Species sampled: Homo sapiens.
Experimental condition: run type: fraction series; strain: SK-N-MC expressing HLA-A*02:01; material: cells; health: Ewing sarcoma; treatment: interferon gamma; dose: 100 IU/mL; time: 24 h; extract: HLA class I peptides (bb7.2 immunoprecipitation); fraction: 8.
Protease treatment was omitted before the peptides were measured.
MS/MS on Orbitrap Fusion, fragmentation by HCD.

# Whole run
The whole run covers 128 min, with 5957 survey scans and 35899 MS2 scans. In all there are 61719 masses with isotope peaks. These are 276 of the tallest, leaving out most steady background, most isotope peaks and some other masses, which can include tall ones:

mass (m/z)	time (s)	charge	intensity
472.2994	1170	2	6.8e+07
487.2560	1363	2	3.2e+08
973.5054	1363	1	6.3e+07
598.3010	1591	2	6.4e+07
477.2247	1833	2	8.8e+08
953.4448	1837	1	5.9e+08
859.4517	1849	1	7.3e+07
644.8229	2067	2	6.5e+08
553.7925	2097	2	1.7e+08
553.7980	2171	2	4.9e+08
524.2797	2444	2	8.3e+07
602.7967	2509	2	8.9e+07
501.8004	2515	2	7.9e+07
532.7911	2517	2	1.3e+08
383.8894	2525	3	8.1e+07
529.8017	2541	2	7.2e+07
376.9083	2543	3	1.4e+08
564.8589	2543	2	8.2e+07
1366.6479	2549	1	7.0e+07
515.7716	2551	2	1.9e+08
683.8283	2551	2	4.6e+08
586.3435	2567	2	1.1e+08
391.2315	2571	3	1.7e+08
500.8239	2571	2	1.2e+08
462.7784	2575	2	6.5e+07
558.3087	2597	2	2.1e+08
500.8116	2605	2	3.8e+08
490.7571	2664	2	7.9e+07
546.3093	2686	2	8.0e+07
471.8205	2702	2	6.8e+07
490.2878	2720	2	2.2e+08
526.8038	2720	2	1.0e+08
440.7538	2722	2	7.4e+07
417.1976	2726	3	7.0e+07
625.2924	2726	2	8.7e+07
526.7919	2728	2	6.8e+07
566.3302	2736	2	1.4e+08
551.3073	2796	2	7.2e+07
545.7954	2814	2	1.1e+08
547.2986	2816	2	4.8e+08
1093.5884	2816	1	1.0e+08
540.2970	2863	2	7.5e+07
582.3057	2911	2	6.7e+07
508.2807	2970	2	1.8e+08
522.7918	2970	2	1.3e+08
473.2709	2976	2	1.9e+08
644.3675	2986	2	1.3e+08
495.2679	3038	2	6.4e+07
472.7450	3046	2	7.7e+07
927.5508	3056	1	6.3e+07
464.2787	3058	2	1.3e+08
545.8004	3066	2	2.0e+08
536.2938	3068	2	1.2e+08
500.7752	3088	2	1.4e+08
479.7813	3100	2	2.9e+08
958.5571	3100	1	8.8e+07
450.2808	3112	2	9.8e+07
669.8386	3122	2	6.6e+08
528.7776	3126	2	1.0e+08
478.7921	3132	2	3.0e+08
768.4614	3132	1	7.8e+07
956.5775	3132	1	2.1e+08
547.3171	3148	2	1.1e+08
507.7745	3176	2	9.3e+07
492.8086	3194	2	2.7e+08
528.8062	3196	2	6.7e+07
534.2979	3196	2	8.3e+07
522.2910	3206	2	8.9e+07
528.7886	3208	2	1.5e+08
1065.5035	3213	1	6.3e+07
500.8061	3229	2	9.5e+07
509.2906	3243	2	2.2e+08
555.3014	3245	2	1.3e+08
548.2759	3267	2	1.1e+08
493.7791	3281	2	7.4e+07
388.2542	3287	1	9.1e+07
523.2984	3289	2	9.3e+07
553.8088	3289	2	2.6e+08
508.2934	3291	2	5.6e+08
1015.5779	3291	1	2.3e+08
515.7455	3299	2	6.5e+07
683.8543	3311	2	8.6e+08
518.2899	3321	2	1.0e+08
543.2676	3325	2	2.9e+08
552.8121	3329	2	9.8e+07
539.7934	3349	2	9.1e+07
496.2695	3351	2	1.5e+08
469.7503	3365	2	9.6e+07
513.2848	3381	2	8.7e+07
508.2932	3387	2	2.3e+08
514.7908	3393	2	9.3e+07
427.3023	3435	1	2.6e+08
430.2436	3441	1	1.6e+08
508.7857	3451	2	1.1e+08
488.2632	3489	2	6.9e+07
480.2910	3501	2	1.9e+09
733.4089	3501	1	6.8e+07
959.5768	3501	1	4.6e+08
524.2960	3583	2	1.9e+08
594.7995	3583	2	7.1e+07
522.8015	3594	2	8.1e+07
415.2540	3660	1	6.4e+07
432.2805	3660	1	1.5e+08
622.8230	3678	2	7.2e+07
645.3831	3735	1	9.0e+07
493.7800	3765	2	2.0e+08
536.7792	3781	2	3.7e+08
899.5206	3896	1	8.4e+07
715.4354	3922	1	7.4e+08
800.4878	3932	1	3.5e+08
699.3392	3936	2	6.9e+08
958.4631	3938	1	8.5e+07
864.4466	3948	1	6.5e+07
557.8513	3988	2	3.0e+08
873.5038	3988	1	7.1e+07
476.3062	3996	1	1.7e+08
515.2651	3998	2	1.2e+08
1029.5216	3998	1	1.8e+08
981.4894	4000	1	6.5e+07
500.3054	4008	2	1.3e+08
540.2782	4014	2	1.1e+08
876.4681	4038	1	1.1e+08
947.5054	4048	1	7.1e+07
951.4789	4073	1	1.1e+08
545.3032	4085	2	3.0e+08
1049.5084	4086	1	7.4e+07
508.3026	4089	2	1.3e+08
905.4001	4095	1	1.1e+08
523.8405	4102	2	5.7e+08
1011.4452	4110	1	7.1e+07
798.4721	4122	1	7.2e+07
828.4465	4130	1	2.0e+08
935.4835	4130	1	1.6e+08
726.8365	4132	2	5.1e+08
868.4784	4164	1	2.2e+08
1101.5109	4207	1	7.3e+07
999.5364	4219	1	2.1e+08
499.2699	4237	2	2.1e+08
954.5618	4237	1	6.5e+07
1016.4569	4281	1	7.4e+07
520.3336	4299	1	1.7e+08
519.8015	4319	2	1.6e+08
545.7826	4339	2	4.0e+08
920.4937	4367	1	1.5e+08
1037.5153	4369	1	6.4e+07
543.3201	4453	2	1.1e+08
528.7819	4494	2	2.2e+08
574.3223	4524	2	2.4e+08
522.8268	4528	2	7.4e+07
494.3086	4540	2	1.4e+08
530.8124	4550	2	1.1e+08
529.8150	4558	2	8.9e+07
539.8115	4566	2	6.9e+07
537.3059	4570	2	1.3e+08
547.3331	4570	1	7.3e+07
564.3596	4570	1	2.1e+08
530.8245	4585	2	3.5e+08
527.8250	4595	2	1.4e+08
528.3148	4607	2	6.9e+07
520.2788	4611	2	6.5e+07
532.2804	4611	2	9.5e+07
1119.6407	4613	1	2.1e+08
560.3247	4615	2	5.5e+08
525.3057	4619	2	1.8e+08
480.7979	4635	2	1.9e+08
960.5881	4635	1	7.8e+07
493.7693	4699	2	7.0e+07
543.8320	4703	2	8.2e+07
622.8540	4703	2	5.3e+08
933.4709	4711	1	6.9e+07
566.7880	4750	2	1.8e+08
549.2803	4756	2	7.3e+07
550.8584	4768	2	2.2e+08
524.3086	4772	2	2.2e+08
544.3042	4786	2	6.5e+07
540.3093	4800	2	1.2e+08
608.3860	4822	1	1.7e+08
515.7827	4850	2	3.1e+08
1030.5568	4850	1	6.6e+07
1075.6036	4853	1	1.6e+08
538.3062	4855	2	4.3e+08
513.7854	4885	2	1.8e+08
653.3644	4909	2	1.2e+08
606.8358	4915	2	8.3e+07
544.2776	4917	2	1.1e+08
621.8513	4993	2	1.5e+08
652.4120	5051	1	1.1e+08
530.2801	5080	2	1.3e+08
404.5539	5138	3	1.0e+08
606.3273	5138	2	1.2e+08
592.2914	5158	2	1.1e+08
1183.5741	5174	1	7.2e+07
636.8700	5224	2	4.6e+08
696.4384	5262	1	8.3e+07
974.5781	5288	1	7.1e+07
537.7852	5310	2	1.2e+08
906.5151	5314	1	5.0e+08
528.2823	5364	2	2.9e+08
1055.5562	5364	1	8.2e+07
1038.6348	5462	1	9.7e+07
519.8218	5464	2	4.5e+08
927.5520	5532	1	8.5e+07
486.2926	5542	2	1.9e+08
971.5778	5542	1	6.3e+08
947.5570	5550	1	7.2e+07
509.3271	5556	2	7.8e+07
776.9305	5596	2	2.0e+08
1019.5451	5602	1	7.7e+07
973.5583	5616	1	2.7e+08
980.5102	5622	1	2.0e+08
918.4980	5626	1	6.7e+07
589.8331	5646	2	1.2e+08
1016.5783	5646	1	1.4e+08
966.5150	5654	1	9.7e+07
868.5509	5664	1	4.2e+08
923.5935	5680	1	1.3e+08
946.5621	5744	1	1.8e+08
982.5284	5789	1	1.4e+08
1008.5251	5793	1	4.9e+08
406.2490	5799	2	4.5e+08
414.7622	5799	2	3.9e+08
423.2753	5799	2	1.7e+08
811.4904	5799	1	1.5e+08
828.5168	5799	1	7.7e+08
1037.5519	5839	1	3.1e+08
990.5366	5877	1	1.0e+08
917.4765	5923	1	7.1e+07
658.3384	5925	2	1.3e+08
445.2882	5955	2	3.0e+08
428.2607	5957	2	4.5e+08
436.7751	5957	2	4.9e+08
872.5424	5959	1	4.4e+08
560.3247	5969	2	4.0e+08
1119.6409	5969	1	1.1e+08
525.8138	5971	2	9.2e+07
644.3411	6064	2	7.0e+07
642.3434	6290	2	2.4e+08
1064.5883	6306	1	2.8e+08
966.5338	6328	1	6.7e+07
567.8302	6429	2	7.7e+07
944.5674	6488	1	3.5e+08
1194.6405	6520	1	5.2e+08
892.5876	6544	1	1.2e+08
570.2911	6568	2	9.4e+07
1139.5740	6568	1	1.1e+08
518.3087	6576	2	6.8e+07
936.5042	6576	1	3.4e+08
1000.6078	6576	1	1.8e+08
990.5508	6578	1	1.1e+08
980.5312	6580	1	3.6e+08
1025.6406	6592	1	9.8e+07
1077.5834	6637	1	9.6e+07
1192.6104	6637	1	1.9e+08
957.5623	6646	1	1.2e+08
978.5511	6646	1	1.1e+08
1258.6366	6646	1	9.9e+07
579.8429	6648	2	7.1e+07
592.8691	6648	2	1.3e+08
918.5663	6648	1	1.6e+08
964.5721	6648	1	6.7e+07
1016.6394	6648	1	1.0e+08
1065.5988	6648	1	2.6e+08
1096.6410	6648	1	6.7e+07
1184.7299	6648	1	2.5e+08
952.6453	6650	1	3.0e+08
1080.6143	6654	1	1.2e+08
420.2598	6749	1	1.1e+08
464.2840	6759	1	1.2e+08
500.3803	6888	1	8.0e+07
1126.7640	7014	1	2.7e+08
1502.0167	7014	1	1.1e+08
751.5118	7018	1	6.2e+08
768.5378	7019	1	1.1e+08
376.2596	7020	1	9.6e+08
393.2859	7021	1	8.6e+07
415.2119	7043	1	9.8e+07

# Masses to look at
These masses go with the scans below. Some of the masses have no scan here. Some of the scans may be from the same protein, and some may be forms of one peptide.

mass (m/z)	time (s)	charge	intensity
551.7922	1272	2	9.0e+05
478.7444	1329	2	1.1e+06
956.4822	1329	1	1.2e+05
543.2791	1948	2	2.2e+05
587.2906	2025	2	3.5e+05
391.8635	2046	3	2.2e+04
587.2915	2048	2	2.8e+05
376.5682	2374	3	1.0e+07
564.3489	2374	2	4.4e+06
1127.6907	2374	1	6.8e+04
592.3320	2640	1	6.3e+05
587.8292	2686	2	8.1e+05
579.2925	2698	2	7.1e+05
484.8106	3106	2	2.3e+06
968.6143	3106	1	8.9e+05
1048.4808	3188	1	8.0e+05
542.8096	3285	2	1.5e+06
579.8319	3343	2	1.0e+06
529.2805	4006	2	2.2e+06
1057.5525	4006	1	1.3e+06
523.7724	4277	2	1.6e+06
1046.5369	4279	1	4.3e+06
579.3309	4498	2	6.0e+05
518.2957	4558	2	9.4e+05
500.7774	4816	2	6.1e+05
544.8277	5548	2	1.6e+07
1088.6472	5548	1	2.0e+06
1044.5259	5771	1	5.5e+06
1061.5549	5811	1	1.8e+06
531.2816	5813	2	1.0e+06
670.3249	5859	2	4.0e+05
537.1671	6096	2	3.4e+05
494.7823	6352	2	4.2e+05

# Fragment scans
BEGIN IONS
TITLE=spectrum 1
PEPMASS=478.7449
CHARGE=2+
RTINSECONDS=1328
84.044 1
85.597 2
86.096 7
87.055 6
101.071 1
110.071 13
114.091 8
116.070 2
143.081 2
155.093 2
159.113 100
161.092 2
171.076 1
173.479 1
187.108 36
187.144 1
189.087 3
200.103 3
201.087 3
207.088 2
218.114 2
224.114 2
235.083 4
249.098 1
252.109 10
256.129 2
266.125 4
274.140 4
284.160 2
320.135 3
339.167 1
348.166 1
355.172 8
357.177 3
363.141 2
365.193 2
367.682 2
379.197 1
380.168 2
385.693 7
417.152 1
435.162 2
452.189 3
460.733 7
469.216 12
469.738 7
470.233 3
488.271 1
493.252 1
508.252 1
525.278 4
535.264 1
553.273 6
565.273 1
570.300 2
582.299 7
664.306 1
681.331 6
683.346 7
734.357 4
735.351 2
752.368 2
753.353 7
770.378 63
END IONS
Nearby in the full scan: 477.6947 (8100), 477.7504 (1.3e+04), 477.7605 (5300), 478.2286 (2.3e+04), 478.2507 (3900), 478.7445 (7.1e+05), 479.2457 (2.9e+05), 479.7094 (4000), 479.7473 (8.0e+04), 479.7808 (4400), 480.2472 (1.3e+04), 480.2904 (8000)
Explained peaks: Q-NH3 immonium 84.04; L/I immonium 86.10; N immonium 87.06; Q immonium 101.07; H immonium 110.07; a_2 159.11; internal ST-CO 161.09; internal ST-H2O 171.08; b_2 187.11; internal ST 189.09; y_2-H2O 200.10; y_2-NH3 201.09; y_2 218.11; internal NH-CO 224.11; internal NH 252.11; b_3-H2O 256.13; internal HQ 266.13; b_3 274.14; y_3 355.17; b_4-H2O 357.18; internal INH 365.19; internal NHQ 380.17; y_7 2+ 385.69; y_4-NH3 452.19; y_4 469.22; precursor-H2O 2+ 469.74; precursor-NH3 2+ 470.23; b_5 488.27; internal INHQ 493.25; y_5-NH3 565.27; y_5 582.30; y_6 683.35; y_7-H2O 752.37; y_7-NH3 753.35; y_7 770.38
Ranking:
  SVSTINHQA [confident]
Protein: Guanylate-binding protein 4 (GBP4, Q96PP9)

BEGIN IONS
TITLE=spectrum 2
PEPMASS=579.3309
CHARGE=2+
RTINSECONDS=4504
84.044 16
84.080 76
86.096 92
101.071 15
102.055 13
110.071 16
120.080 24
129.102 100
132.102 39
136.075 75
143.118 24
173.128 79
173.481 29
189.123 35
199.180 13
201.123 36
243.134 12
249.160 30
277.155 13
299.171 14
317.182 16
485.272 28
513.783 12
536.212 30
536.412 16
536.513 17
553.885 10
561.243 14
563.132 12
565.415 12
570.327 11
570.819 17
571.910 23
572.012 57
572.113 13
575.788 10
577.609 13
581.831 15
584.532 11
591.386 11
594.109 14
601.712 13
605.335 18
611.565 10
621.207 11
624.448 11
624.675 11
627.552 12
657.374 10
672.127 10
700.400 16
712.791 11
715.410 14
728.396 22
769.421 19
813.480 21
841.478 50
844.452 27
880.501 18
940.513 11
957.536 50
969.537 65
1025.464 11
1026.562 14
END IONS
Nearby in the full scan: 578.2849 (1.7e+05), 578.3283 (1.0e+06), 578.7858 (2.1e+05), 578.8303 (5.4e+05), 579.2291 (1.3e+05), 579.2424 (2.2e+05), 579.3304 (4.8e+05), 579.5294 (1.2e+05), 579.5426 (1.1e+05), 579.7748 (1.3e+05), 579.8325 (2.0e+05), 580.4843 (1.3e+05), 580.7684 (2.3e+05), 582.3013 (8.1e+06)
Explained peaks: E-H2O immonium 84.04; L/I immonium 86.10; Q immonium 101.07; E immonium 102.06; y_1 132.10; a_2 173.13; y_2 189.12; b_2 201.12; y_3-H2O 299.17; y_3 317.18; b_8 2+ 485.27; b_9 2+ 513.78; precursor-H2O 2+ 570.33; precursor-NH3 2+ 570.82; a_6 700.40; y_6 715.41; b_6 728.40; a_7 813.48; b_7 841.48; y_7 844.45; y_8-NH3 940.51; y_8 957.54; b_8 969.54; b_9 1026.56
Ranking:
  SLLEREIQGL [confident]
Protein: Protocadherin alpha-C2 (PCDHAC2, Q9Y5I4)

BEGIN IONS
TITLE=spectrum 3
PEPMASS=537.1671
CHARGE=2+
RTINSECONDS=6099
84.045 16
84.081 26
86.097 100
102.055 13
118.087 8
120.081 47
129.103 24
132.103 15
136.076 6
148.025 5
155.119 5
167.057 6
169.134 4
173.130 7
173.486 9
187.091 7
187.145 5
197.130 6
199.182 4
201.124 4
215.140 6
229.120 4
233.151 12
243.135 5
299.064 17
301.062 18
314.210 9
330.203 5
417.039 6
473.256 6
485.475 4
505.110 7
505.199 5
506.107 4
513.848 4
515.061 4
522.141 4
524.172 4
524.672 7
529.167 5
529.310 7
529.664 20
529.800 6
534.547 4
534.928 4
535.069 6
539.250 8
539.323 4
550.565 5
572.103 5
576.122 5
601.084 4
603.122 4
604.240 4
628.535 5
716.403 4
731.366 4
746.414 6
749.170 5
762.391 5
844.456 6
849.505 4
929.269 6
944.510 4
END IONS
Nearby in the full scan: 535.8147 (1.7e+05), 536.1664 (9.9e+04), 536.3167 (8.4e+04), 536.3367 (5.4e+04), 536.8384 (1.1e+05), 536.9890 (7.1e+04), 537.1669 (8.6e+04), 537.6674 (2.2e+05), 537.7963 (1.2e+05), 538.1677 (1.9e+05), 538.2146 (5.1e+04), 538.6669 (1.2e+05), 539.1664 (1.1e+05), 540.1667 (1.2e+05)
Explained peaks: none
Ranking: no reliable match

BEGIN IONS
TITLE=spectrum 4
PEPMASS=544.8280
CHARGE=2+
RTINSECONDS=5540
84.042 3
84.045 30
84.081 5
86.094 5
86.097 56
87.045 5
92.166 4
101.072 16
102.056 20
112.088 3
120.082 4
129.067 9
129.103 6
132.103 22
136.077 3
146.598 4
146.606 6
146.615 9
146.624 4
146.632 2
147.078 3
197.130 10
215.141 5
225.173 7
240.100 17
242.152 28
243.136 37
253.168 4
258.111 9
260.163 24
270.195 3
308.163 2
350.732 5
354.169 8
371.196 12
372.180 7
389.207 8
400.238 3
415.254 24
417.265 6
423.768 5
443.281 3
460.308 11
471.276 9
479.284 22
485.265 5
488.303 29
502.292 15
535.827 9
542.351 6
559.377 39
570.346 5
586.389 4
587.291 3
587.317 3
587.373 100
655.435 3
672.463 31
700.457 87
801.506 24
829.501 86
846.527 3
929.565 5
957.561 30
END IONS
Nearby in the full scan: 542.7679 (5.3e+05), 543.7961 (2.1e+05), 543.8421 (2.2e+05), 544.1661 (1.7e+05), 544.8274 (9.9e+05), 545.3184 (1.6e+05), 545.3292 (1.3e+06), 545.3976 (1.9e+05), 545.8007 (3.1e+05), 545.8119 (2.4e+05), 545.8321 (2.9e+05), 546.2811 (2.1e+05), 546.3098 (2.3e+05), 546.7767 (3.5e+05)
Explained peaks: E-H2O immonium 84.05; L/I immonium 86.10; Q immonium 101.07; E immonium 102.06; R-NH3 immonium 112.09; F immonium 120.08; y_1 132.10; internal EQ-H2O 240.10; y_2-H2O 242.15; y_2-NH3 243.14; b_2-NH3 253.17; internal EQ 258.11; y_2 260.16; b_2 270.20; b_6 2+ 350.73; y_3-H2O 371.20; y_3-NH3 372.18; y_3 389.21; b_3-NH3 400.24; b_7 2+ 415.25; b_3 417.27; a_4 460.31; b_4-NH3 471.28; b_8 2+ 479.28; y_4-NH3 485.27; b_4 488.30; y_4 502.29; precursor-H2O 2+ 535.83; a_5 559.38; b_5-NH3 570.35; b_5 587.37; a_6 672.46; b_6 700.46; a_7 801.51; b_7 829.50; a_8 929.57; b_8 957.56
Ranking:
  RLFAVLEQL [confident]
Protein: WD repeat-containing protein WRAP73 (WRAP73, Q9P2S5)

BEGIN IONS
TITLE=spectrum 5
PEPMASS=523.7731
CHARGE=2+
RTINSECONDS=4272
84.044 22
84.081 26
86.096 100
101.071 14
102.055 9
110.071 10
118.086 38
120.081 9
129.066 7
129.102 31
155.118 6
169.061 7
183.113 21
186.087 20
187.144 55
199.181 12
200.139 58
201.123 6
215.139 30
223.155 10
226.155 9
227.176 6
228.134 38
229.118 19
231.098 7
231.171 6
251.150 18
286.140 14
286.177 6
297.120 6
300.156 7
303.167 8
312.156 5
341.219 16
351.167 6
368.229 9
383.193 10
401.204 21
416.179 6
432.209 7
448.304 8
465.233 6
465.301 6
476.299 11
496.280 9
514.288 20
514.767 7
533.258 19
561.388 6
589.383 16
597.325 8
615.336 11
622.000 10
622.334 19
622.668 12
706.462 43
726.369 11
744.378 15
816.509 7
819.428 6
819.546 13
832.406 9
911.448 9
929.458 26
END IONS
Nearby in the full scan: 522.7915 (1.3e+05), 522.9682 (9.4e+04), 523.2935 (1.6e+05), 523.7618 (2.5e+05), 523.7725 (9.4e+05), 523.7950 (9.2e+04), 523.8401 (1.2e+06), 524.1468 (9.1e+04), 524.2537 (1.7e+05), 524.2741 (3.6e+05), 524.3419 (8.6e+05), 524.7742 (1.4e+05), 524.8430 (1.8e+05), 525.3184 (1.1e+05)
Explained peaks: E-H2O immonium 84.04; L/I immonium 86.10; Q immonium 101.07; E immonium 102.06; y_1 118.09; internal GQ 186.09; a_2 187.14; b_2 215.14; y_2-NH3 229.12; internal TE 231.10; y_3-NH3 286.14; b_3 286.18; internal LAD 300.16; y_3 303.17; b_4-H2O 383.19; b_4 401.20; internal TEGQ 416.18; y_4 432.21; b_5-H2O 496.28; b_5 514.29; precursor-H2O 2+ 514.77; y_5 533.26; b_6-H2O 597.33; b_6 615.34; b_7-H2O 726.37; b_7 744.38; y_8 832.41; b_9-H2O 911.45; b_9 929.46
Ranking:
  TLADLTEGQV [confident]
Protein: DNA-directed RNA polymerase III subunit RPC4 (POLR3D, P05423)
Apparently also in the isolation window: NLLPKLHIV/2 at m/z 523.84, with b_2 228.13; y_2 231.17; b_3 341.22; y_3 368.23; y_6 706.46; b_7 816.51; y_7 819.55

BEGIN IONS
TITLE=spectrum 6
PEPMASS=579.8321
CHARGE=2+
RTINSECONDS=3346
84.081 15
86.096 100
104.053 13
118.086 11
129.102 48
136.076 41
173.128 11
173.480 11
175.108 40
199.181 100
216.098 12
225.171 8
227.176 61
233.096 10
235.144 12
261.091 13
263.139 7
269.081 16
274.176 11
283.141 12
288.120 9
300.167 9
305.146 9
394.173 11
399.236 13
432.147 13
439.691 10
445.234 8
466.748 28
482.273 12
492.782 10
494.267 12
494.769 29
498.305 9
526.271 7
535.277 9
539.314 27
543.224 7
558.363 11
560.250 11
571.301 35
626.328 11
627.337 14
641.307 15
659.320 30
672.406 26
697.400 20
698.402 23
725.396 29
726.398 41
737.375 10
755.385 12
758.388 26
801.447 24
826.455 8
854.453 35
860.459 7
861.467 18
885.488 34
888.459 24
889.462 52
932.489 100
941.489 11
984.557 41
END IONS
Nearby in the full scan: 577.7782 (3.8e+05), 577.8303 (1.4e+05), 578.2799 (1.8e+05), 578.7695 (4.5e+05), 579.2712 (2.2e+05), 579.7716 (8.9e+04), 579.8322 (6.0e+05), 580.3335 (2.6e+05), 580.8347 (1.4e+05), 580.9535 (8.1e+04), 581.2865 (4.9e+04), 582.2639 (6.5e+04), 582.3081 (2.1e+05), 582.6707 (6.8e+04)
Explained peaks: K-NH3 immonium 84.08; L/I immonium 86.10; M immonium 104.05; y_1 118.09; y_2 175.11; a_2 199.18; b_2 227.18; internal ME-CO 233.10; internal ME 261.09; y_3 274.18; internal NGK 300.17; internal NGKV 399.24; y_9 2+ 466.75; b_9 2+ 492.78; y_6 558.36; y_7 672.41; y_8 801.45; b_8 885.49; y_9 932.49; b_9 984.56
Ranking:
  IIMENGKVVGV [confident]
Protein: Rab GDP dissociation inhibitor alpha (GDI1, P31150)

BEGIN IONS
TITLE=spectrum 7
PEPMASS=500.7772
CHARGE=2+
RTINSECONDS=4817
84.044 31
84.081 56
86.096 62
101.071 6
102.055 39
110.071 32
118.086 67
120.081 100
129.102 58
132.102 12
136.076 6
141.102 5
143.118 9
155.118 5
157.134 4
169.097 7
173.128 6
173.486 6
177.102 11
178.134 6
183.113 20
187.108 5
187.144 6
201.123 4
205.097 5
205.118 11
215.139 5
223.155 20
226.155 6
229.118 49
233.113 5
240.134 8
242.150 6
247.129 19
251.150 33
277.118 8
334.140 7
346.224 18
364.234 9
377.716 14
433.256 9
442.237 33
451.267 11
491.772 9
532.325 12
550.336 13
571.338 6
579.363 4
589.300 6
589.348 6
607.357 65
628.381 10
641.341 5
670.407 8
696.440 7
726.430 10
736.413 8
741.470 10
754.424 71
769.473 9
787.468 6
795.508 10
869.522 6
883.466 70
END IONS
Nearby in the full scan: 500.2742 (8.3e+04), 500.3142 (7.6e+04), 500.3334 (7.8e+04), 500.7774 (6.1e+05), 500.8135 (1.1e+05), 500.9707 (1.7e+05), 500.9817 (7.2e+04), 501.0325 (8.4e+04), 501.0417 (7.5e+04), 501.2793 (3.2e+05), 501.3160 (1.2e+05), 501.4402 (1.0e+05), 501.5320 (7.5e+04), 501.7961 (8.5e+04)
Explained peaks: E-H2O immonium 84.04; L/I immonium 86.10; E immonium 102.06; H immonium 110.07; y_1 118.09; F immonium 120.08; internal SV-H2O 169.10; internal LS-CO 173.13; internal GF-CO 177.10; internal LS-H2O 183.11; internal SV 187.11; internal LS 201.12; internal GF 205.10; a_2 223.16; y_2-H2O 229.12; y_2 247.13; b_2 251.15; internal FE 277.12; internal GFE 334.14; b_3-H2O 346.22; b_3 364.23; b_7 2+ 377.72; b_4-H2O 433.26; b_8 2+ 442.24; b_4 451.27; precursor-H2O 2+ 491.77; b_5-H2O 532.33; b_5 550.34; a_6 579.36; b_6-H2O 589.35; b_6 607.36; a_7 726.43; b_7-H2O 736.41; b_7 754.42; b_8 883.47
Ranking:
  HLLSVGFEV [confident]
Protein: Zinc finger protein 81 (ZNF81, P51508)

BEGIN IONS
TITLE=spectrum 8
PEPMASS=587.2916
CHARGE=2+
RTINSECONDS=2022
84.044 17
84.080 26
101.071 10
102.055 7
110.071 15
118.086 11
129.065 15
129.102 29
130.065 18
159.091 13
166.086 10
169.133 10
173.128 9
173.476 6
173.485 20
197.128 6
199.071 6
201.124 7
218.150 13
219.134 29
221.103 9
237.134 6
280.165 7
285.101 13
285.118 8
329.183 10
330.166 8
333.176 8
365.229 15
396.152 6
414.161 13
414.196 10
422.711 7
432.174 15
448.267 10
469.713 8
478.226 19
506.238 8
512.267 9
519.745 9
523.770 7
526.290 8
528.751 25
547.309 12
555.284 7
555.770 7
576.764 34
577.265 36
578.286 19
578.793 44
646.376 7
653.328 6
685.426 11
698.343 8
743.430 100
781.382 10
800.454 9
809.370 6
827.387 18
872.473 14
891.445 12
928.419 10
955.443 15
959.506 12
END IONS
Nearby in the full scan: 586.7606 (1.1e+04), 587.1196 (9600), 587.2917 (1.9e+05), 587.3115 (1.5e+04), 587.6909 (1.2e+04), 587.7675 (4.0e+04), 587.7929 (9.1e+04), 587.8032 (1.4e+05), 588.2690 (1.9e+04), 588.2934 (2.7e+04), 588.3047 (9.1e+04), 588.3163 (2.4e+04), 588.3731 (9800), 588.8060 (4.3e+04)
Explained peaks: E-H2O immonium 84.04; K-NH3 immonium 84.08; Q immonium 101.07; E immonium 102.06; H immonium 110.07; y_1 118.09; W immonium 159.09; y_2-H2O 201.12; y_2 219.13; y_3-H2O 329.18; y_3-NH3 330.17; b_3 365.23; b_6 2+ 414.20; b_4-CH4SO 448.27; b_7-NH3 2+ 469.71; b_7 2+ 478.23; b_4 512.27; b_8-H2O 2+ 519.75; b_8 2+ 528.75; precursor-H2O 2+ 578.29; b_5 698.34; b_6-H2O 809.37; b_6 827.39; b_7-CH4SO 891.45; b_7 955.44
Ranking:
  KVHM(+15.99)WEQTV [confident]
Protein: Structural maintenance of chromosomes protein 1A (SMC1A, Q14683)

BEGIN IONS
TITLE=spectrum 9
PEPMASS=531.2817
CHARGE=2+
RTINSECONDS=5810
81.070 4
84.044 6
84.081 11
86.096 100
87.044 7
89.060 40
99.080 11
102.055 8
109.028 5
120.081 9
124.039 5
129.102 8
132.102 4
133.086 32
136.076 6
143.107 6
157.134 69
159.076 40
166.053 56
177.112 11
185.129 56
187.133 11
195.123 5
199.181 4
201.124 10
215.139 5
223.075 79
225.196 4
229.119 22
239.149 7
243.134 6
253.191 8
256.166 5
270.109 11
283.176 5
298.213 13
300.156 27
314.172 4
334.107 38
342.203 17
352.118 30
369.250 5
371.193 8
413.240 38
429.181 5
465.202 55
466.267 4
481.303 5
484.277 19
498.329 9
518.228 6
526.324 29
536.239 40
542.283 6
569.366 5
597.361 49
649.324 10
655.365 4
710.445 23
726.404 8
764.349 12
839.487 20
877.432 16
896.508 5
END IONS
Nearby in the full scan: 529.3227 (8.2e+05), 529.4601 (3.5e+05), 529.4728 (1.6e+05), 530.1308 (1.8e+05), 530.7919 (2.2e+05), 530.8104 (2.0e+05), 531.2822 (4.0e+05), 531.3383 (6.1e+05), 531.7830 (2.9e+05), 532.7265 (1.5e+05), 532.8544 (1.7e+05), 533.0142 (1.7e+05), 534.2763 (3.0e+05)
Explained peaks: E-H2O immonium 84.04; L/I immonium 86.10; E immonium 102.06; a_2 157.13; y_2-CH4SO 159.08; y_1 166.05; b_2 185.13; internal LD-CO 201.12; internal LE-CO 215.14; y_2 223.08; internal LD 229.12; internal LE 243.13; b_3 298.21; internal DLA 300.16; internal ALE 314.17; y_3-H2O 334.11; internal LLD 342.20; y_3 352.12; internal ALEG 371.19; b_4 413.24; y_4 465.20; a_5 498.33; y_5-H2O 518.23; b_5 526.32; y_5 536.24; a_6 569.37; b_6 597.36; y_6 649.32; b_7 710.45; y_7 764.35; b_8 839.49; y_8 877.43; b_9 896.51
Ranking:
  ALLDLALEGM(+15.99) [confident]
Protein: Ceramide glucosyltransferase (UGCG, Q16739)

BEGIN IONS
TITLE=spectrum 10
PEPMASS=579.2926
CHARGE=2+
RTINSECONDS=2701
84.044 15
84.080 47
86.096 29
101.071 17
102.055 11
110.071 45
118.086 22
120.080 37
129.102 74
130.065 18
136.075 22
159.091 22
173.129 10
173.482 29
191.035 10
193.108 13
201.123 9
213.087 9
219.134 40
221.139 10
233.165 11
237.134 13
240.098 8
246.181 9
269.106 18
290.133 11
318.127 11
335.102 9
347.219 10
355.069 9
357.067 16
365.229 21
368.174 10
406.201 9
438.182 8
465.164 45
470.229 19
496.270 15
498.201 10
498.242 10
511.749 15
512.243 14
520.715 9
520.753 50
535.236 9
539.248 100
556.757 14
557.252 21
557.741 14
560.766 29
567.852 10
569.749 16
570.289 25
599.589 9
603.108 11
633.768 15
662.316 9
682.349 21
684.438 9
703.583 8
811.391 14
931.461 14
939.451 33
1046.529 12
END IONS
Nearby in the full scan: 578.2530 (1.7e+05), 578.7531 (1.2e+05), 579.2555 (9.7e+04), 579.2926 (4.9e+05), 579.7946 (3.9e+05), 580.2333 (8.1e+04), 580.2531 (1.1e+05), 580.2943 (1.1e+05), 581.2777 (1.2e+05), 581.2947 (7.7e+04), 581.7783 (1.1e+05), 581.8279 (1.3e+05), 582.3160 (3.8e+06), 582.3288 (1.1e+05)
Compared with scan 8, the neutral mass is about 16.00 Da lighter. Shared peaks include scan 8's b_3, y_1 and y_2. Shifted by that mass, divided by the ion's charge: scan 8's b_4 to 496.27, b_5 to 682.35, b_6 to 811.39, b_6 2+ to 406.20, b_7 to 939.45.
Explained peaks: E-H2O immonium 84.04; K-NH3 immonium 84.08; Q immonium 101.07; E immonium 102.06; H immonium 110.07; y_1 118.09; W immonium 159.09; y_2-H2O 201.12; y_2 219.13; b_3-H2O 347.22; b_3 365.23; internal VHM 368.17; b_6 2+ 406.20; b_7 2+ 470.23; b_4 496.27; b_8-H2O 2+ 511.75; b_8-NH3 2+ 512.24; b_8 2+ 520.75; precursor-H2O 2+ 570.29; y_5 662.32; b_5 682.35; b_6 811.39; b_7 939.45
Ranking:
  KVHMWEQTV [confident]
Protein: Structural maintenance of chromosomes protein 1A (SMC1A, Q14683)

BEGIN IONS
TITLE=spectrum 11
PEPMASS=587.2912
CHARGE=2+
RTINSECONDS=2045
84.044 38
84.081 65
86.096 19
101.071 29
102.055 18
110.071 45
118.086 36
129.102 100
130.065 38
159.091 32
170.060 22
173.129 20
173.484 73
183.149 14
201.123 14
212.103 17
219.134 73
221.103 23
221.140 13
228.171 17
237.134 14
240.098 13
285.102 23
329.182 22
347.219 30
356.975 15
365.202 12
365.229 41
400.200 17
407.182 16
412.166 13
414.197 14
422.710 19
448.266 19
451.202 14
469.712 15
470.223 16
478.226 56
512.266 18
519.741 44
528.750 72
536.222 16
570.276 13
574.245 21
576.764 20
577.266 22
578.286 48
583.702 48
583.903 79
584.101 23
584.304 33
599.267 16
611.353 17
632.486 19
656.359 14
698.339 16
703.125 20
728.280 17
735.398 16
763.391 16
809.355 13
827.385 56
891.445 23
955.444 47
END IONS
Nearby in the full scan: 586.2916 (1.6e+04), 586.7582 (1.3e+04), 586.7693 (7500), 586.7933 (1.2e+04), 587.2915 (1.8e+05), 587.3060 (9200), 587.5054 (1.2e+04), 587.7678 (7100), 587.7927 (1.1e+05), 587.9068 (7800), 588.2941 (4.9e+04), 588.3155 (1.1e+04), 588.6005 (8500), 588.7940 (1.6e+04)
The same precursor as scan 8 and at about the same time. The peaks in common include scan 8's b_5, b_6, b_6 2+, b_7, b_7 2+, b_8 2+, y_1 and y_2.
Explained peaks: E-H2O immonium 84.04; K-NH3 immonium 84.08; Q immonium 101.07; E immonium 102.06; H immonium 110.07; y_1 118.09; W immonium 159.09; y_2-H2O 201.12; y_2 219.13; b_2 228.17; y_3-H2O 329.18; b_3-H2O 347.22; b_3 365.23; b_6 2+ 414.20; b_4-CH4SO 448.27; b_7-NH3 2+ 469.71; b_7 2+ 478.23; b_4 512.27; b_8-H2O 2+ 519.74; b_8 2+ 528.75; precursor-H2O 2+ 578.29; b_5 698.34; b_6-CH4SO 763.39; y_6 809.36; b_6 827.39; b_7-CH4SO 891.45; b_7 955.44
Ranking:
  KVHM(+15.99)WEQTV [confident]
Protein: Structural maintenance of chromosomes protein 1A (SMC1A, Q14683)

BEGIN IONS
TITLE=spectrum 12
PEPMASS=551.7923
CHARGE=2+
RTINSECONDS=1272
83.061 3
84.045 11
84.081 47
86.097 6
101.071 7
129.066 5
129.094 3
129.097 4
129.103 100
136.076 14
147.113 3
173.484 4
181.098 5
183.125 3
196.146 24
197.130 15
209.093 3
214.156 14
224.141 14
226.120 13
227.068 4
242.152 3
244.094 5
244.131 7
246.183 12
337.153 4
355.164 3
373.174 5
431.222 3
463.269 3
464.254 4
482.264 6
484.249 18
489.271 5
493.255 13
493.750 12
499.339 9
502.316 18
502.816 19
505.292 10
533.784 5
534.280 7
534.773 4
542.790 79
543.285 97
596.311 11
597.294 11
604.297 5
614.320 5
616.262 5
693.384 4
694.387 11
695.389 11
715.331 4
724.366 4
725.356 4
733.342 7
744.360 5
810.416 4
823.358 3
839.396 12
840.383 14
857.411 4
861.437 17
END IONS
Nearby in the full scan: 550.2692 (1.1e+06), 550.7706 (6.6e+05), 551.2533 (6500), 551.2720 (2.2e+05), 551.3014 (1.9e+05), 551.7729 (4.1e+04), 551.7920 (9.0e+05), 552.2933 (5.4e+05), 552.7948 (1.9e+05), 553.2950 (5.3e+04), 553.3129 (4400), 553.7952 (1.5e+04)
Explained peaks: E-H2O immonium 84.05; K-NH3 immonium 84.08; L/I immonium 86.10; a_1 101.07; a_2 214.16; b_2-H2O 224.14; b_2 242.15; internal DQ 244.09; internal DK 244.13; y_2 246.18; internal KED-H2O 355.16; internal KED 373.17; y_7 2+ 431.22; b_4-NH3 482.26; b_8-H2O 2+ 484.25; y_4 489.27; b_8 2+ 493.26; precursor-H2O 2+ 542.79; precursor-NH3 2+ 543.29; b_5-H2O 596.31; b_5-NH3 597.29; y_5 604.30; b_5 614.32; y_6-H2O 715.33; b_6-H2O 724.37; b_6-NH3 725.36; y_6 733.34; b_7-H2O 839.40; b_7-NH3 840.38; b_7 857.41; y_7 861.44
Ranking:
  QLKEDQDKV [confident]
Protein: Structural maintenance of chromosomes protein 1A (SMC1A, Q14683)

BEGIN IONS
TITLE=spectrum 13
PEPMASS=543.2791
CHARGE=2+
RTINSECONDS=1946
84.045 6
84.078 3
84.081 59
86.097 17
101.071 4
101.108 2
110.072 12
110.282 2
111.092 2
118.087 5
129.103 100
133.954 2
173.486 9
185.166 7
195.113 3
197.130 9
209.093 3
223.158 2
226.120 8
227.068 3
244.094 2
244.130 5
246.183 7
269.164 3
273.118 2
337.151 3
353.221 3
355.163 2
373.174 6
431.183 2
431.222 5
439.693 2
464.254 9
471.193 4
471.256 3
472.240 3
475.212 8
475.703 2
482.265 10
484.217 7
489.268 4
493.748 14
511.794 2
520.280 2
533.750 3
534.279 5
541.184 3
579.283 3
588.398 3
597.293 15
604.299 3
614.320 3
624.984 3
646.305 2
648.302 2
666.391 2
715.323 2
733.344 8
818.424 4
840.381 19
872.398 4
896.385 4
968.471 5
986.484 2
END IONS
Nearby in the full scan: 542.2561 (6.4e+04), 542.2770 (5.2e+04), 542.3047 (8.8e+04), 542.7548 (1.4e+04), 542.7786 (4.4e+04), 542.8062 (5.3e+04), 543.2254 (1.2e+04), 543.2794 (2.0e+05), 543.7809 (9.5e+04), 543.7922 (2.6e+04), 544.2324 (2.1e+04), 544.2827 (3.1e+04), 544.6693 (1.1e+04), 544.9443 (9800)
Relative to scan 12, the neutral mass is about 17.03 Da lighter. Recurring here: scan 12's y_2, y_4, y_5, y_6 and y_7 2+. Shifted by that mass: scan 12's b_5 to 597.29, b_7 to 840.38.
Explained peaks: a_1 84.05; K-NH3 immonium 84.08; L/I immonium 86.10; Q immonium 101.07; K immonium 101.11; y_1 118.09; a_2 197.13; y_2 246.18; b_3 353.22; internal KED-H2O 355.16; internal KED 373.17; y_7 2+ 431.22; b_4-H2O 464.25; y_4-H2O 471.26; y_4-NH3 472.24; b_4 482.27; y_4 489.27; precursor-H2O 2+ 534.28; b_5-H2O 579.28; b_5 597.29; y_5 604.30; y_6 733.34; b_7 840.38; b_8 968.47
Ranking:
  (-17.03)-QLKEDQDKV [confident]
Protein: Structural maintenance of chromosomes protein 1A (SMC1A, Q14683)

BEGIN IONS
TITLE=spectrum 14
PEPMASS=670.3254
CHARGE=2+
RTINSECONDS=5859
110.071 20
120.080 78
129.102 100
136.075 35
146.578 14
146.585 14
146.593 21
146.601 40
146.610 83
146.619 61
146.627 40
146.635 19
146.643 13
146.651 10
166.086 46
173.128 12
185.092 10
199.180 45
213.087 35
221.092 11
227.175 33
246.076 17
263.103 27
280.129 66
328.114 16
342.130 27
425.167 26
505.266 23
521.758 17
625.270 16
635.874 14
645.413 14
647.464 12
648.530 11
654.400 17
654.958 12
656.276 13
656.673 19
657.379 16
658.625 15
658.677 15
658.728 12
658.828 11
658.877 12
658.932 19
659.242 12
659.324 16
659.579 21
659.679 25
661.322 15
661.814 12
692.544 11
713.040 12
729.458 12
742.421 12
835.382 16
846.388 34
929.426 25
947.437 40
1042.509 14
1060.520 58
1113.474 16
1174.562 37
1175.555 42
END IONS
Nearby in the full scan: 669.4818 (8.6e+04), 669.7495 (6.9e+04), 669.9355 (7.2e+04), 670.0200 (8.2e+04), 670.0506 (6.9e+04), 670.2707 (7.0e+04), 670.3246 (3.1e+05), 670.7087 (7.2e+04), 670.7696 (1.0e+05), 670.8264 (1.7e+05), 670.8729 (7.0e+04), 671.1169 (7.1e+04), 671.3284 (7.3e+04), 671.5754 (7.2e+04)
Explained peaks: F immonium 120.08; Y immonium 136.08; y_1 166.09; a_2 199.18; b_2 227.18; y_2-NH3 263.10; y_2 280.13; internal DPD 328.11; internal PDE 342.13; b_4 505.27; precursor-H2O 2+ 661.32; precursor-NH3 2+ 661.81; y_7 835.38; b_7 846.39; b_8-H2O 929.43; b_8 947.44; b_9-H2O 1042.51; b_9 1060.52; y_9 1113.47; b_10 1174.56; b_10 iso1 1175.56
Ranking:
  ILYDPDETLNF [confident]
Protein: Engulfment and cell motility protein 2 (ELMO2, Q96JJ3)

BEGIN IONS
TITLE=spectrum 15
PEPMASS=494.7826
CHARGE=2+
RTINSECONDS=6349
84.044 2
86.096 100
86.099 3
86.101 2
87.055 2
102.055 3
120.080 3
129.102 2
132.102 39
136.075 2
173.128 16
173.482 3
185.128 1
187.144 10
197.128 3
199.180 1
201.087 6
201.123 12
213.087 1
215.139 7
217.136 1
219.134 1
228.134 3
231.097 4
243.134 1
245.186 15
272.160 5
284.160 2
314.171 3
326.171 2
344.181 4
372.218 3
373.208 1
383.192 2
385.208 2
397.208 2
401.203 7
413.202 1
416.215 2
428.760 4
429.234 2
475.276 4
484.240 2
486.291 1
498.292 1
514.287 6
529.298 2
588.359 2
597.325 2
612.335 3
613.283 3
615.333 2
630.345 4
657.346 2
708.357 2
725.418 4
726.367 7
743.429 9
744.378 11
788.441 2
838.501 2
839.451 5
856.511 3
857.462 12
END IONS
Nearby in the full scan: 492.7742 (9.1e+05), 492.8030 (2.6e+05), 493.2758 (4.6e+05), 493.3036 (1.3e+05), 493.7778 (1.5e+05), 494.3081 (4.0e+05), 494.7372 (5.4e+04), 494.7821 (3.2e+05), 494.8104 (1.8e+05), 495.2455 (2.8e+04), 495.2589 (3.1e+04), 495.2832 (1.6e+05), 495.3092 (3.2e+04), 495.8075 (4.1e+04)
Explained peaks: E-H2O immonium 84.04; L/I immonium 86.10; E immonium 102.06; y_1 132.10; a_2 173.13; internal LA 185.13; internal IT-CO 187.14; internal IT-H2O 197.13; internal AE 201.09; b_2 201.12; internal TE-H2O 213.09; internal IT 215.14; internal TE 231.10; internal EI 243.13; y_2 245.19; b_3 272.16; internal LAE 314.17; internal EIT-H2O 326.17; internal EIT 344.18; a_4 373.21; b_4-H2O 383.19; b_4 401.20; y_4 475.28; a_5 486.29; b_5 514.29; y_5 588.36; b_6-H2O 597.33; b_6 615.33; b_7-H2O 726.37; b_7 744.38; y_7 788.44; b_8-H2O 839.45; b_8 857.46
Ranking:
  SLAEITELI [confident]
Protein: All trans-polyprenyl-diphosphate synthase PDSS2 (PDSS2, Q86YH6)

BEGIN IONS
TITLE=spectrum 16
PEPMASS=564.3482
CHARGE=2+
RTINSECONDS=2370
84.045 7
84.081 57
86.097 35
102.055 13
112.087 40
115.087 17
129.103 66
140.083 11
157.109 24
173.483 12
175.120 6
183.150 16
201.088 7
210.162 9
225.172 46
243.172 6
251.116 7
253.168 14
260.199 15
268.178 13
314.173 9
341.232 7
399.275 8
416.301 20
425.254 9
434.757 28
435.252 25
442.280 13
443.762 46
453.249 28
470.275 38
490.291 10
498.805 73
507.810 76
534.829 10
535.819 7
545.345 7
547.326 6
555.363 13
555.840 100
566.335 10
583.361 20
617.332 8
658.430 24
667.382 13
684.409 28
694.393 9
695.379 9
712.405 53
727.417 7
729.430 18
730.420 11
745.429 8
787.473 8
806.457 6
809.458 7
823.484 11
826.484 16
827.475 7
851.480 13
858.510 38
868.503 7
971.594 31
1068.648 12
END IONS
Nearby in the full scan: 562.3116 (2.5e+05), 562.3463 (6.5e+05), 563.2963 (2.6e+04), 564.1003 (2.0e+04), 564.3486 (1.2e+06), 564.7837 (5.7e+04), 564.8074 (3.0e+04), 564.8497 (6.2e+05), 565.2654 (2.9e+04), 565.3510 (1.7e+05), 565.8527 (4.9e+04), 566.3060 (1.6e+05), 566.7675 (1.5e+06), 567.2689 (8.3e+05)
Explained peaks: E-H2O immonium 84.05; K-NH3 immonium 84.08; L/I immonium 86.10; E immonium 102.06; R-NH3 immonium 112.09; internal AE 201.09; y_2-NH3 243.17; b_2-NH3 253.17; y_2 260.20; internal LAE 314.17; b_3 341.23; y_3-NH3 399.28; y_3 416.30; b_7 2+ 434.76; a_4 442.28; b_4-NH3 453.25; b_4 470.28; b_8-NH3 2+ 490.29; b_8 2+ 498.81; y_4 545.35; a_5 555.36; precursor-NH3 2+ 555.84; b_5-NH3 566.34; b_5 583.36; y_5 658.43; a_6 684.41; b_6-H2O 694.39; b_6-NH3 695.38; b_6 712.41; y_6 787.47; b_7-NH3 851.48; y_7 858.51; b_7 868.50; y_8 971.59
Ranking:
  RLAELERKL [confident]
Protein: F-box only protein 28 (FBXO28, Q9NVF7)

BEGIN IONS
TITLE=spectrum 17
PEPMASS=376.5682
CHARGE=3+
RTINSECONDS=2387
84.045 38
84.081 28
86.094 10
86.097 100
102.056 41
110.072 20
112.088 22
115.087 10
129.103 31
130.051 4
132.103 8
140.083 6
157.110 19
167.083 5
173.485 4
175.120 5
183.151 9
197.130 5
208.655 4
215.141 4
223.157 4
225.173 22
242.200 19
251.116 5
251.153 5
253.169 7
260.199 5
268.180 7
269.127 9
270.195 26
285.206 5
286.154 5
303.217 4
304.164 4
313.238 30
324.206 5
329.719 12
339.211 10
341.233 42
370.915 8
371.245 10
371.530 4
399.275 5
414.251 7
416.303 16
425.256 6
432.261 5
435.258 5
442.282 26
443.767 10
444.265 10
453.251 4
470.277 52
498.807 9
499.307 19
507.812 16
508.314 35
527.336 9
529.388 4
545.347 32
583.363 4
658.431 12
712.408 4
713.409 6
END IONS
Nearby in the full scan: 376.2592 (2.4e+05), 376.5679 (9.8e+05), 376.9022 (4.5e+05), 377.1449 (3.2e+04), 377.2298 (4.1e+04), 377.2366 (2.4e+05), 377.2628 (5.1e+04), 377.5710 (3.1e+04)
The same neutral mass as scan 16, at another charge and at about the same time. Shared peaks include that scan's b_4, b_5, b_6, b_8 2+, y_2, y_3, y_4 and y_5.
Explained peaks: E-H2O immonium 84.05; K-NH3 immonium 84.08; L/I immonium 86.10; E immonium 102.06; R-NH3 immonium 112.09; y_1 132.10; y_3 2+ 208.66; a_2 242.20; b_2-NH3 253.17; y_2 260.20; b_2 270.20; internal RK 285.21; internal ER 286.15; a_3 313.24; b_3-NH3 324.21; y_5 2+ 329.72; b_3 341.23; y_3-NH3 399.28; internal ERK 414.25; y_3 416.30; a_4 442.28; b_4-NH3 453.25; b_4 470.28; b_8 2+ 498.81; y_4-H2O 527.34; y_4 545.35; b_5 583.36; y_5 658.43; b_6 712.41
Ranking:
  RLAELERKL [confident]
Protein: F-box only protein 28 (FBXO28, Q9NVF7)

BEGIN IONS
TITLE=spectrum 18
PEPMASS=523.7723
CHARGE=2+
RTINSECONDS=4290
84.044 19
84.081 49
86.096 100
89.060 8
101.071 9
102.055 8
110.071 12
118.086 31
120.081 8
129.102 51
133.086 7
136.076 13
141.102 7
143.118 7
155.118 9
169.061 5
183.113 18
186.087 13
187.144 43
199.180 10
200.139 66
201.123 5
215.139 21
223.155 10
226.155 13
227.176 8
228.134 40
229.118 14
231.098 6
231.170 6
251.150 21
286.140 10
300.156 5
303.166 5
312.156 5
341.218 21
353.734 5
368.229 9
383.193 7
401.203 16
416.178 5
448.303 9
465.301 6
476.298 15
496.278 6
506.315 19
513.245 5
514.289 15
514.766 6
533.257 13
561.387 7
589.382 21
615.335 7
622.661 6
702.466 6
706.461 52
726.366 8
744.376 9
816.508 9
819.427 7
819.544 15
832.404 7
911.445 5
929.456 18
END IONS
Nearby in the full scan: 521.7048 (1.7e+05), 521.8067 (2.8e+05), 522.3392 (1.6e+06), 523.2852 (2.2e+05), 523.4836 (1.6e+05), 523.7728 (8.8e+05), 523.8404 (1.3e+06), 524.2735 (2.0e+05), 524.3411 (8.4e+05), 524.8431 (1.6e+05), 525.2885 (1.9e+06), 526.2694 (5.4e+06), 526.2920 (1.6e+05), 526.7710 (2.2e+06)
Same precursor as scan 5 and at about the same time. Recurring here: scan 5's b_5, b_6, b_7, b_9, y_1, y_3, y_5 and y_8.
Explained peaks: E-H2O immonium 84.04; L/I immonium 86.10; Q immonium 101.07; E immonium 102.06; y_1 118.09; a_2 187.14; b_2 215.14; y_2-H2O 228.13; y_2-NH3 229.12; y_3-NH3 286.14; internal LAD 300.16; y_3 303.17; b_4-H2O 383.19; b_4 401.20; internal TEGQ 416.18; b_5-H2O 496.28; b_5 514.29; precursor-H2O 2+ 514.77; y_5 533.26; b_6 615.34; b_7-H2O 726.37; b_7 744.38; y_8 832.40; b_9-H2O 911.45; b_9 929.46
Ranking:
  TLADLTEGQV [confident]
Protein: DNA-directed RNA polymerase III subunit RPC4 (POLR3D, P05423)

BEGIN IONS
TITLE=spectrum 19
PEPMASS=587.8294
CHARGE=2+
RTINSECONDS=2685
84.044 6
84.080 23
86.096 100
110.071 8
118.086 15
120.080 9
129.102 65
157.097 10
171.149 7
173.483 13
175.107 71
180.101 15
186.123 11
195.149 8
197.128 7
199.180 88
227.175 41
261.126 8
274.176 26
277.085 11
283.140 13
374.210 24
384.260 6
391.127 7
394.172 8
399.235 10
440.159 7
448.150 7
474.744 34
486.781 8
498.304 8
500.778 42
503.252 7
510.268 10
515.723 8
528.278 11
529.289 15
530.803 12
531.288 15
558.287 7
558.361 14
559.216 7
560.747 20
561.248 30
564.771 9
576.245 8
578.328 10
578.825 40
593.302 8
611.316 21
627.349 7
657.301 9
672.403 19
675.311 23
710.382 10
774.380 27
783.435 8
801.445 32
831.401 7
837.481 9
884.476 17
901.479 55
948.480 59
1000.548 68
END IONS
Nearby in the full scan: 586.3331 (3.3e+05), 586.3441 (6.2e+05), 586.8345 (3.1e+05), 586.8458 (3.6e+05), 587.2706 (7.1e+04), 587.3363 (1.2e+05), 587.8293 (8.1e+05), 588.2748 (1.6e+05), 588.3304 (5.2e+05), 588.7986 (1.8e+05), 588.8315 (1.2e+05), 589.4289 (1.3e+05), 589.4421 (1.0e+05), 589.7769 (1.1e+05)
Against scan 6, this peptide measures about 15.99 Da heavier. Recurring here: scan 6's b_2, y_1, y_2, y_3, y_6, y_7 and y_8. Shifted by that mass, divided by the ion's charge: that scan's b_8 to 901.48, b_9 to 1000.55, b_9 2+ to 500.78, y_9 to 948.48, y_9 2+ to 474.74.
Explained peaks: E-H2O immonium 84.04; K-NH3 immonium 84.08; L/I immonium 86.10; y_1 118.09; y_2-H2O 157.10; y_2 175.11; internal GK 186.12; a_2 199.18; b_2 227.18; internal IM(+15.99) 261.13; y_3 274.18; internal M(+15.99)E 277.09; b_3 374.21; internal GKVV 384.26; internal M(+15.99)EN 391.13; internal NGKV 399.24; internal M(+15.99)ENG 448.15; y_9 2+ 474.74; b_9 2+ 500.78; b_4 503.25; b_10 2+ 529.29; y_10 2+ 531.29; y_6 558.36; precursor-H2O 2+ 578.83; y_7 672.40; y_8-H2O 783.44; y_8 801.45; b_8-CH4SO 837.48; y_9-CH4SO 884.48; b_8 901.48; y_9 948.48; b_9 1000.55
Ranking:
  IIM(+15.99)ENGKVVGV [confident]
Protein: Rab GDP dissociation inhibitor alpha (GDI1, P31150)

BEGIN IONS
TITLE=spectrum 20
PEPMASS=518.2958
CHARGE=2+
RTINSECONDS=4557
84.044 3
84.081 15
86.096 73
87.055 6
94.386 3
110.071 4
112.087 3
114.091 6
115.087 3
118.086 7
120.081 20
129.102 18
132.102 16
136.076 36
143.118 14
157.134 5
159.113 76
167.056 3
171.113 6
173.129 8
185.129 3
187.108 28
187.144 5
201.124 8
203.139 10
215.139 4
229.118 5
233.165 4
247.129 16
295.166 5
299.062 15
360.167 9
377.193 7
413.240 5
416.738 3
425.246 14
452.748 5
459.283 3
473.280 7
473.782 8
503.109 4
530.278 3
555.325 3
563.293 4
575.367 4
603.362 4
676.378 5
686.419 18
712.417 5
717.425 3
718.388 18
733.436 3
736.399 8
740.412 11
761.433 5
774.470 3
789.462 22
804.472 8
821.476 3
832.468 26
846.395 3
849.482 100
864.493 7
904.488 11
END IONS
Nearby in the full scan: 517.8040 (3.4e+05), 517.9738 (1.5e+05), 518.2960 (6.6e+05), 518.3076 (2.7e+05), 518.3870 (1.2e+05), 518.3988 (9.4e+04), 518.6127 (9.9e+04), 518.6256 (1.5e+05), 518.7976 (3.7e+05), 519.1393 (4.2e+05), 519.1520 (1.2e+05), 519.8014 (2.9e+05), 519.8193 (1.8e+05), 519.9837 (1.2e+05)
Explained peaks: L/I immonium 86.10; R-NH3 immonium 112.09; y_1-H2O 114.09; y_1 132.10; Y immonium 136.08; a_2 159.11; b_2 187.11; y_2-H2O 229.12; y_2 247.13; internal YGR 377.19; y_7 2+ 425.25; b_8 2+ 452.75; b_5 563.29; b_6 676.38; y_6 686.42; b_7 789.46; y_7 849.48; b_8 904.49
Ranking:
  SVYGRLIDL [confident]
Protein: Structural maintenance of chromosomes protein 1A (SMC1A, Q14683)

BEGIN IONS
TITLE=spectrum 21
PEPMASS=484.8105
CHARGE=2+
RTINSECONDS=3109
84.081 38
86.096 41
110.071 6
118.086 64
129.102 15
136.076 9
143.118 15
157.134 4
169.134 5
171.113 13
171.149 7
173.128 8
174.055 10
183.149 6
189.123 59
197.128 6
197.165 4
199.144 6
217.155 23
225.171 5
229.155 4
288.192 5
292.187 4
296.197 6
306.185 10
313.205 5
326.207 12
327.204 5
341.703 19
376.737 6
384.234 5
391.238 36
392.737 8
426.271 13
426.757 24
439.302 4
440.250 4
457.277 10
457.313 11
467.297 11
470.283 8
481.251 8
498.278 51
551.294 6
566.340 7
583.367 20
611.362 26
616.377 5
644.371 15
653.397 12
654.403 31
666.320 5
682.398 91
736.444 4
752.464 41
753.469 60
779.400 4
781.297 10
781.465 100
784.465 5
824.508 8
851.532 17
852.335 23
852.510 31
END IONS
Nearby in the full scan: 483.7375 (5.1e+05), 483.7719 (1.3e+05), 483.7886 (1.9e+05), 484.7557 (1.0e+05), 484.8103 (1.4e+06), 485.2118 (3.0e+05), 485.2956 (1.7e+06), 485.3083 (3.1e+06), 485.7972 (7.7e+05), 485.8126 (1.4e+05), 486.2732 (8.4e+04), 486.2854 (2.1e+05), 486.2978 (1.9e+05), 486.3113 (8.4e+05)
Explained peaks: K-NH3 immonium 84.08; L/I immonium 86.10; y_1 118.09; y_2-H2O 199.14; y_2 217.16; internal PVV 296.20; b_6 2+ 327.20; b_7 2+ 376.74; b_8 2+ 426.27; b_4-NH3 440.25; b_4 457.28; b_6 653.40; b_7 752.46; b_8 851.53
Ranking:
  KISQPVVVV [confident]
Protein: Guanylate-binding protein 4 (GBP4, Q96PP9) (or a close relative)
Apparently also in the isolation window: RINNIAVAV/2 at m/z 485.30, with y_2 189.12; y_3 288.19; b_3 384.23; b_4 498.28; b_5 611.36; b_6 682.40; b_7 781.47; b_8 852.51

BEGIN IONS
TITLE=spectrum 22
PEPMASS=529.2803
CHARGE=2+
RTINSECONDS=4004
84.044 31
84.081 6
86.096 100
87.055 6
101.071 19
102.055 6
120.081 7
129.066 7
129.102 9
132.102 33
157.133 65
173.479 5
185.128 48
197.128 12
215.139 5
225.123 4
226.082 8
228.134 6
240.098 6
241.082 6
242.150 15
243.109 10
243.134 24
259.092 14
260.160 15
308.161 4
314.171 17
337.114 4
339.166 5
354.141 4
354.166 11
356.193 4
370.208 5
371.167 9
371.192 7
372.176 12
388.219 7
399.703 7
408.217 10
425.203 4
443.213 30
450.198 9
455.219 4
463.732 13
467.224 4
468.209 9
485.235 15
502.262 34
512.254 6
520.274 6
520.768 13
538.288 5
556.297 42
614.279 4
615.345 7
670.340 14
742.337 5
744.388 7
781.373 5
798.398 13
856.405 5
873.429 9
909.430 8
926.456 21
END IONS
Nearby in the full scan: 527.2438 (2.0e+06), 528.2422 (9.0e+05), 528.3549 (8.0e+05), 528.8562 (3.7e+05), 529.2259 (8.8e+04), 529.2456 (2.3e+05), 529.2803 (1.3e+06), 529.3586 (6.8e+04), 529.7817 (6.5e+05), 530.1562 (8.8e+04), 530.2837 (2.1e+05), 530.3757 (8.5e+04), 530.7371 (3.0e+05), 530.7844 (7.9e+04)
Explained peaks: E-H2O immonium 84.04; L/I immonium 86.10; N immonium 87.06; Q immonium 101.07; E immonium 102.06; y_1 132.10; a_2 157.13; b_2 185.13; internal LN 228.13; internal EE-H2O 241.08; y_2-H2O 242.15; internal NQ 243.11; y_2-NH3 243.13; internal EE 259.09; y_2 260.16; b_3 314.17; internal LEE-H2O 354.17; internal LNQ 356.19; y_3-H2O 370.21; internal NQQ 371.17; y_3-NH3 371.19; internal LEE 372.18; y_3 388.22; b_4-H2O 425.20; b_4 443.21; y_4-NH3 485.24; y_4 502.26; precursor-H2O 2+ 520.27; precursor-NH3 2+ 520.77; b_5-H2O 538.29; b_5 556.30; y_5 615.35; b_6 670.34; y_6 744.39; b_7-NH3 781.37; b_7 798.40; y_7-NH3 856.41; y_7 873.43; b_8-NH3 909.43; b_8 926.46
Ranking:
  ALEELNQQL [confident]
Protein: Coiled-coil domain-containing protein 34 (CCDC34, Q96HJ3)

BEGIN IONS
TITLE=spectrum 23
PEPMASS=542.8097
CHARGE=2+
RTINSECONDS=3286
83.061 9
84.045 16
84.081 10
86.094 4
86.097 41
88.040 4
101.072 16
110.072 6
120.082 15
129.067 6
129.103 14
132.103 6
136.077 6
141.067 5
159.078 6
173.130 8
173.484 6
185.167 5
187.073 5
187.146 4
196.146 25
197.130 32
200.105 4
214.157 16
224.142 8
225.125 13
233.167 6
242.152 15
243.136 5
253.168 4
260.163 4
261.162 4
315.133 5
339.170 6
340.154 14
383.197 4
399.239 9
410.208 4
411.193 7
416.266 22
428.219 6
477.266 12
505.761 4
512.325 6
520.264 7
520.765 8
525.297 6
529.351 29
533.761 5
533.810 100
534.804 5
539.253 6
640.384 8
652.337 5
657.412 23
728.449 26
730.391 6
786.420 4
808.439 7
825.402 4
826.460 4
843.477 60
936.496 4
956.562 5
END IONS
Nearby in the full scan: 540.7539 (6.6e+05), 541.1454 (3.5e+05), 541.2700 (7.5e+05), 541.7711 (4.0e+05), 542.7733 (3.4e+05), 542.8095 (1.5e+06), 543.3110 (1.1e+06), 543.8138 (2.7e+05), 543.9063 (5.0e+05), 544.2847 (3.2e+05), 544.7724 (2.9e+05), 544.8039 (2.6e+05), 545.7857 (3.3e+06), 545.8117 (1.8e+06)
Explained peaks: Q-NH3 immonium 84.05; L/I immonium 86.10; D immonium 88.04; a_1 101.07; y_1 132.10; internal DA-CO 159.08; internal DA 187.07; internal AQ 200.11; a_2 214.16; b_2-H2O 224.14; b_2-NH3 225.13; b_2 242.15; y_2-NH3 243.14; y_2 260.16; internal DAQ 315.13; b_3-H2O 339.17; b_3-NH3 340.15; y_3-NH3 399.24; b_4-H2O 410.21; b_4-NH3 411.19; y_3 416.27; b_4 428.22; b_8 2+ 477.27; y_4-NH3 512.33; y_4 529.35; precursor-H2O 2+ 533.81; b_5-NH3 539.25; y_5-NH3 640.38; b_6-NH3 652.34; y_5 657.41; y_6 728.45; b_7-NH3 808.44; y_7 843.48; b_8-NH3 936.50; y_8 956.56
Ranking:
  QLDAQLRQL [confident]
Protein: RNA polymerase II elongation factor ELL (ELL, P55199)

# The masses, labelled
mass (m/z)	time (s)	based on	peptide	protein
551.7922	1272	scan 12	QLKEDQDKV	SMC1A
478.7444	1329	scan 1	SVSTINHQA	GBP4
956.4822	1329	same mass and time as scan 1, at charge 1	SVSTINHQA	GBP4
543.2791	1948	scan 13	(-17.03)-QLKEDQDKV	SMC1A
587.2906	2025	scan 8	KVHM(+15.99)WEQTV	SMC1A
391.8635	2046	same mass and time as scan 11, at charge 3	KVHM(+15.99)WEQTV	SMC1A
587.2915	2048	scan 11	KVHM(+15.99)WEQTV	SMC1A
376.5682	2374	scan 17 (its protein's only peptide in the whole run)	RLAELERKL	FBXO28 (rests on one peptide)
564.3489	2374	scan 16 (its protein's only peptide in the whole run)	RLAELERKL	FBXO28 (rests on one peptide)
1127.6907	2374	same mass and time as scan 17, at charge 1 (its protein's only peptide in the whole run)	RLAELERKL	FBXO28 (rests on one peptide)
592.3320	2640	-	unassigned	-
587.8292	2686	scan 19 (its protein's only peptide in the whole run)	IIM(+15.99)ENGKVVGV	GDI1 (rests on one peptide)
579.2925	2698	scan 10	KVHMWEQTV	SMC1A
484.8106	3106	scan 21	KISQPVVVV	GBP4 (or a close relative)
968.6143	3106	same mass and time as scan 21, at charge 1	KISQPVVVV	GBP4 (or a close relative)
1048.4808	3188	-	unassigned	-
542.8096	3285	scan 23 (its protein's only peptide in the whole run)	QLDAQLRQL	ELL (rests on one peptide)
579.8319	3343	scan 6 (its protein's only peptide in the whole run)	IIMENGKVVGV	GDI1 (rests on one peptide)
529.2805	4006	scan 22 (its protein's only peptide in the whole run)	ALEELNQQL	CCDC34 (rests on one peptide)
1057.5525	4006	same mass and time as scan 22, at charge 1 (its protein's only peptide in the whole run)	ALEELNQQL	CCDC34 (rests on one peptide)
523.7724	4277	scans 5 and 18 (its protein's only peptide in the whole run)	TLADLTEGQV	POLR3D (rests on one peptide)
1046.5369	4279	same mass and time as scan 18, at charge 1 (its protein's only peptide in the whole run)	TLADLTEGQV	POLR3D (rests on one peptide)
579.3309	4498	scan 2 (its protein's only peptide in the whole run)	SLLEREIQGL	PCDHAC2 (rests on one peptide)
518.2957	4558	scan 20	SVYGRLIDL	SMC1A
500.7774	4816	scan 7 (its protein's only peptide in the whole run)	HLLSVGFEV	ZNF81 (rests on one peptide)
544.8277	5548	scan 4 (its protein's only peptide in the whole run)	RLFAVLEQL	WRAP73 (rests on one peptide)
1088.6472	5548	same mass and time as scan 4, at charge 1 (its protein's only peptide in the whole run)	RLFAVLEQL	WRAP73 (rests on one peptide)
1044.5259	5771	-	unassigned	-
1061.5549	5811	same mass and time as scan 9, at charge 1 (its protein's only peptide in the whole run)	ALLDLALEGM(+15.99)	UGCG (rests on one peptide)
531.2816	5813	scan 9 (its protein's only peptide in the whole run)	ALLDLALEGM(+15.99)	UGCG (rests on one peptide)
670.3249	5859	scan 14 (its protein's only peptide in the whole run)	ILYDPDETLNF	ELMO2 (rests on one peptide)
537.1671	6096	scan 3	unassigned	-
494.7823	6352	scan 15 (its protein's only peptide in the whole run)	SLAEITELI	PDSS2 (rests on one peptide)

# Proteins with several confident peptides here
- Scans 1 and 21: 2 peptides of Guanylate-binding protein 4 (GBP4, Q96PP9). These scans cover residues 48-56 and 145-153 of its 640 residues. 1 of the peptides could also come from a close relative.
- Scans 8, 10, 11, 12, 13 and 20: 3 peptides of Structural maintenance of chromosomes protein 1A (SMC1A, Q14683). These scans cover residues 514-522 and 827-842 of its 1233 residues.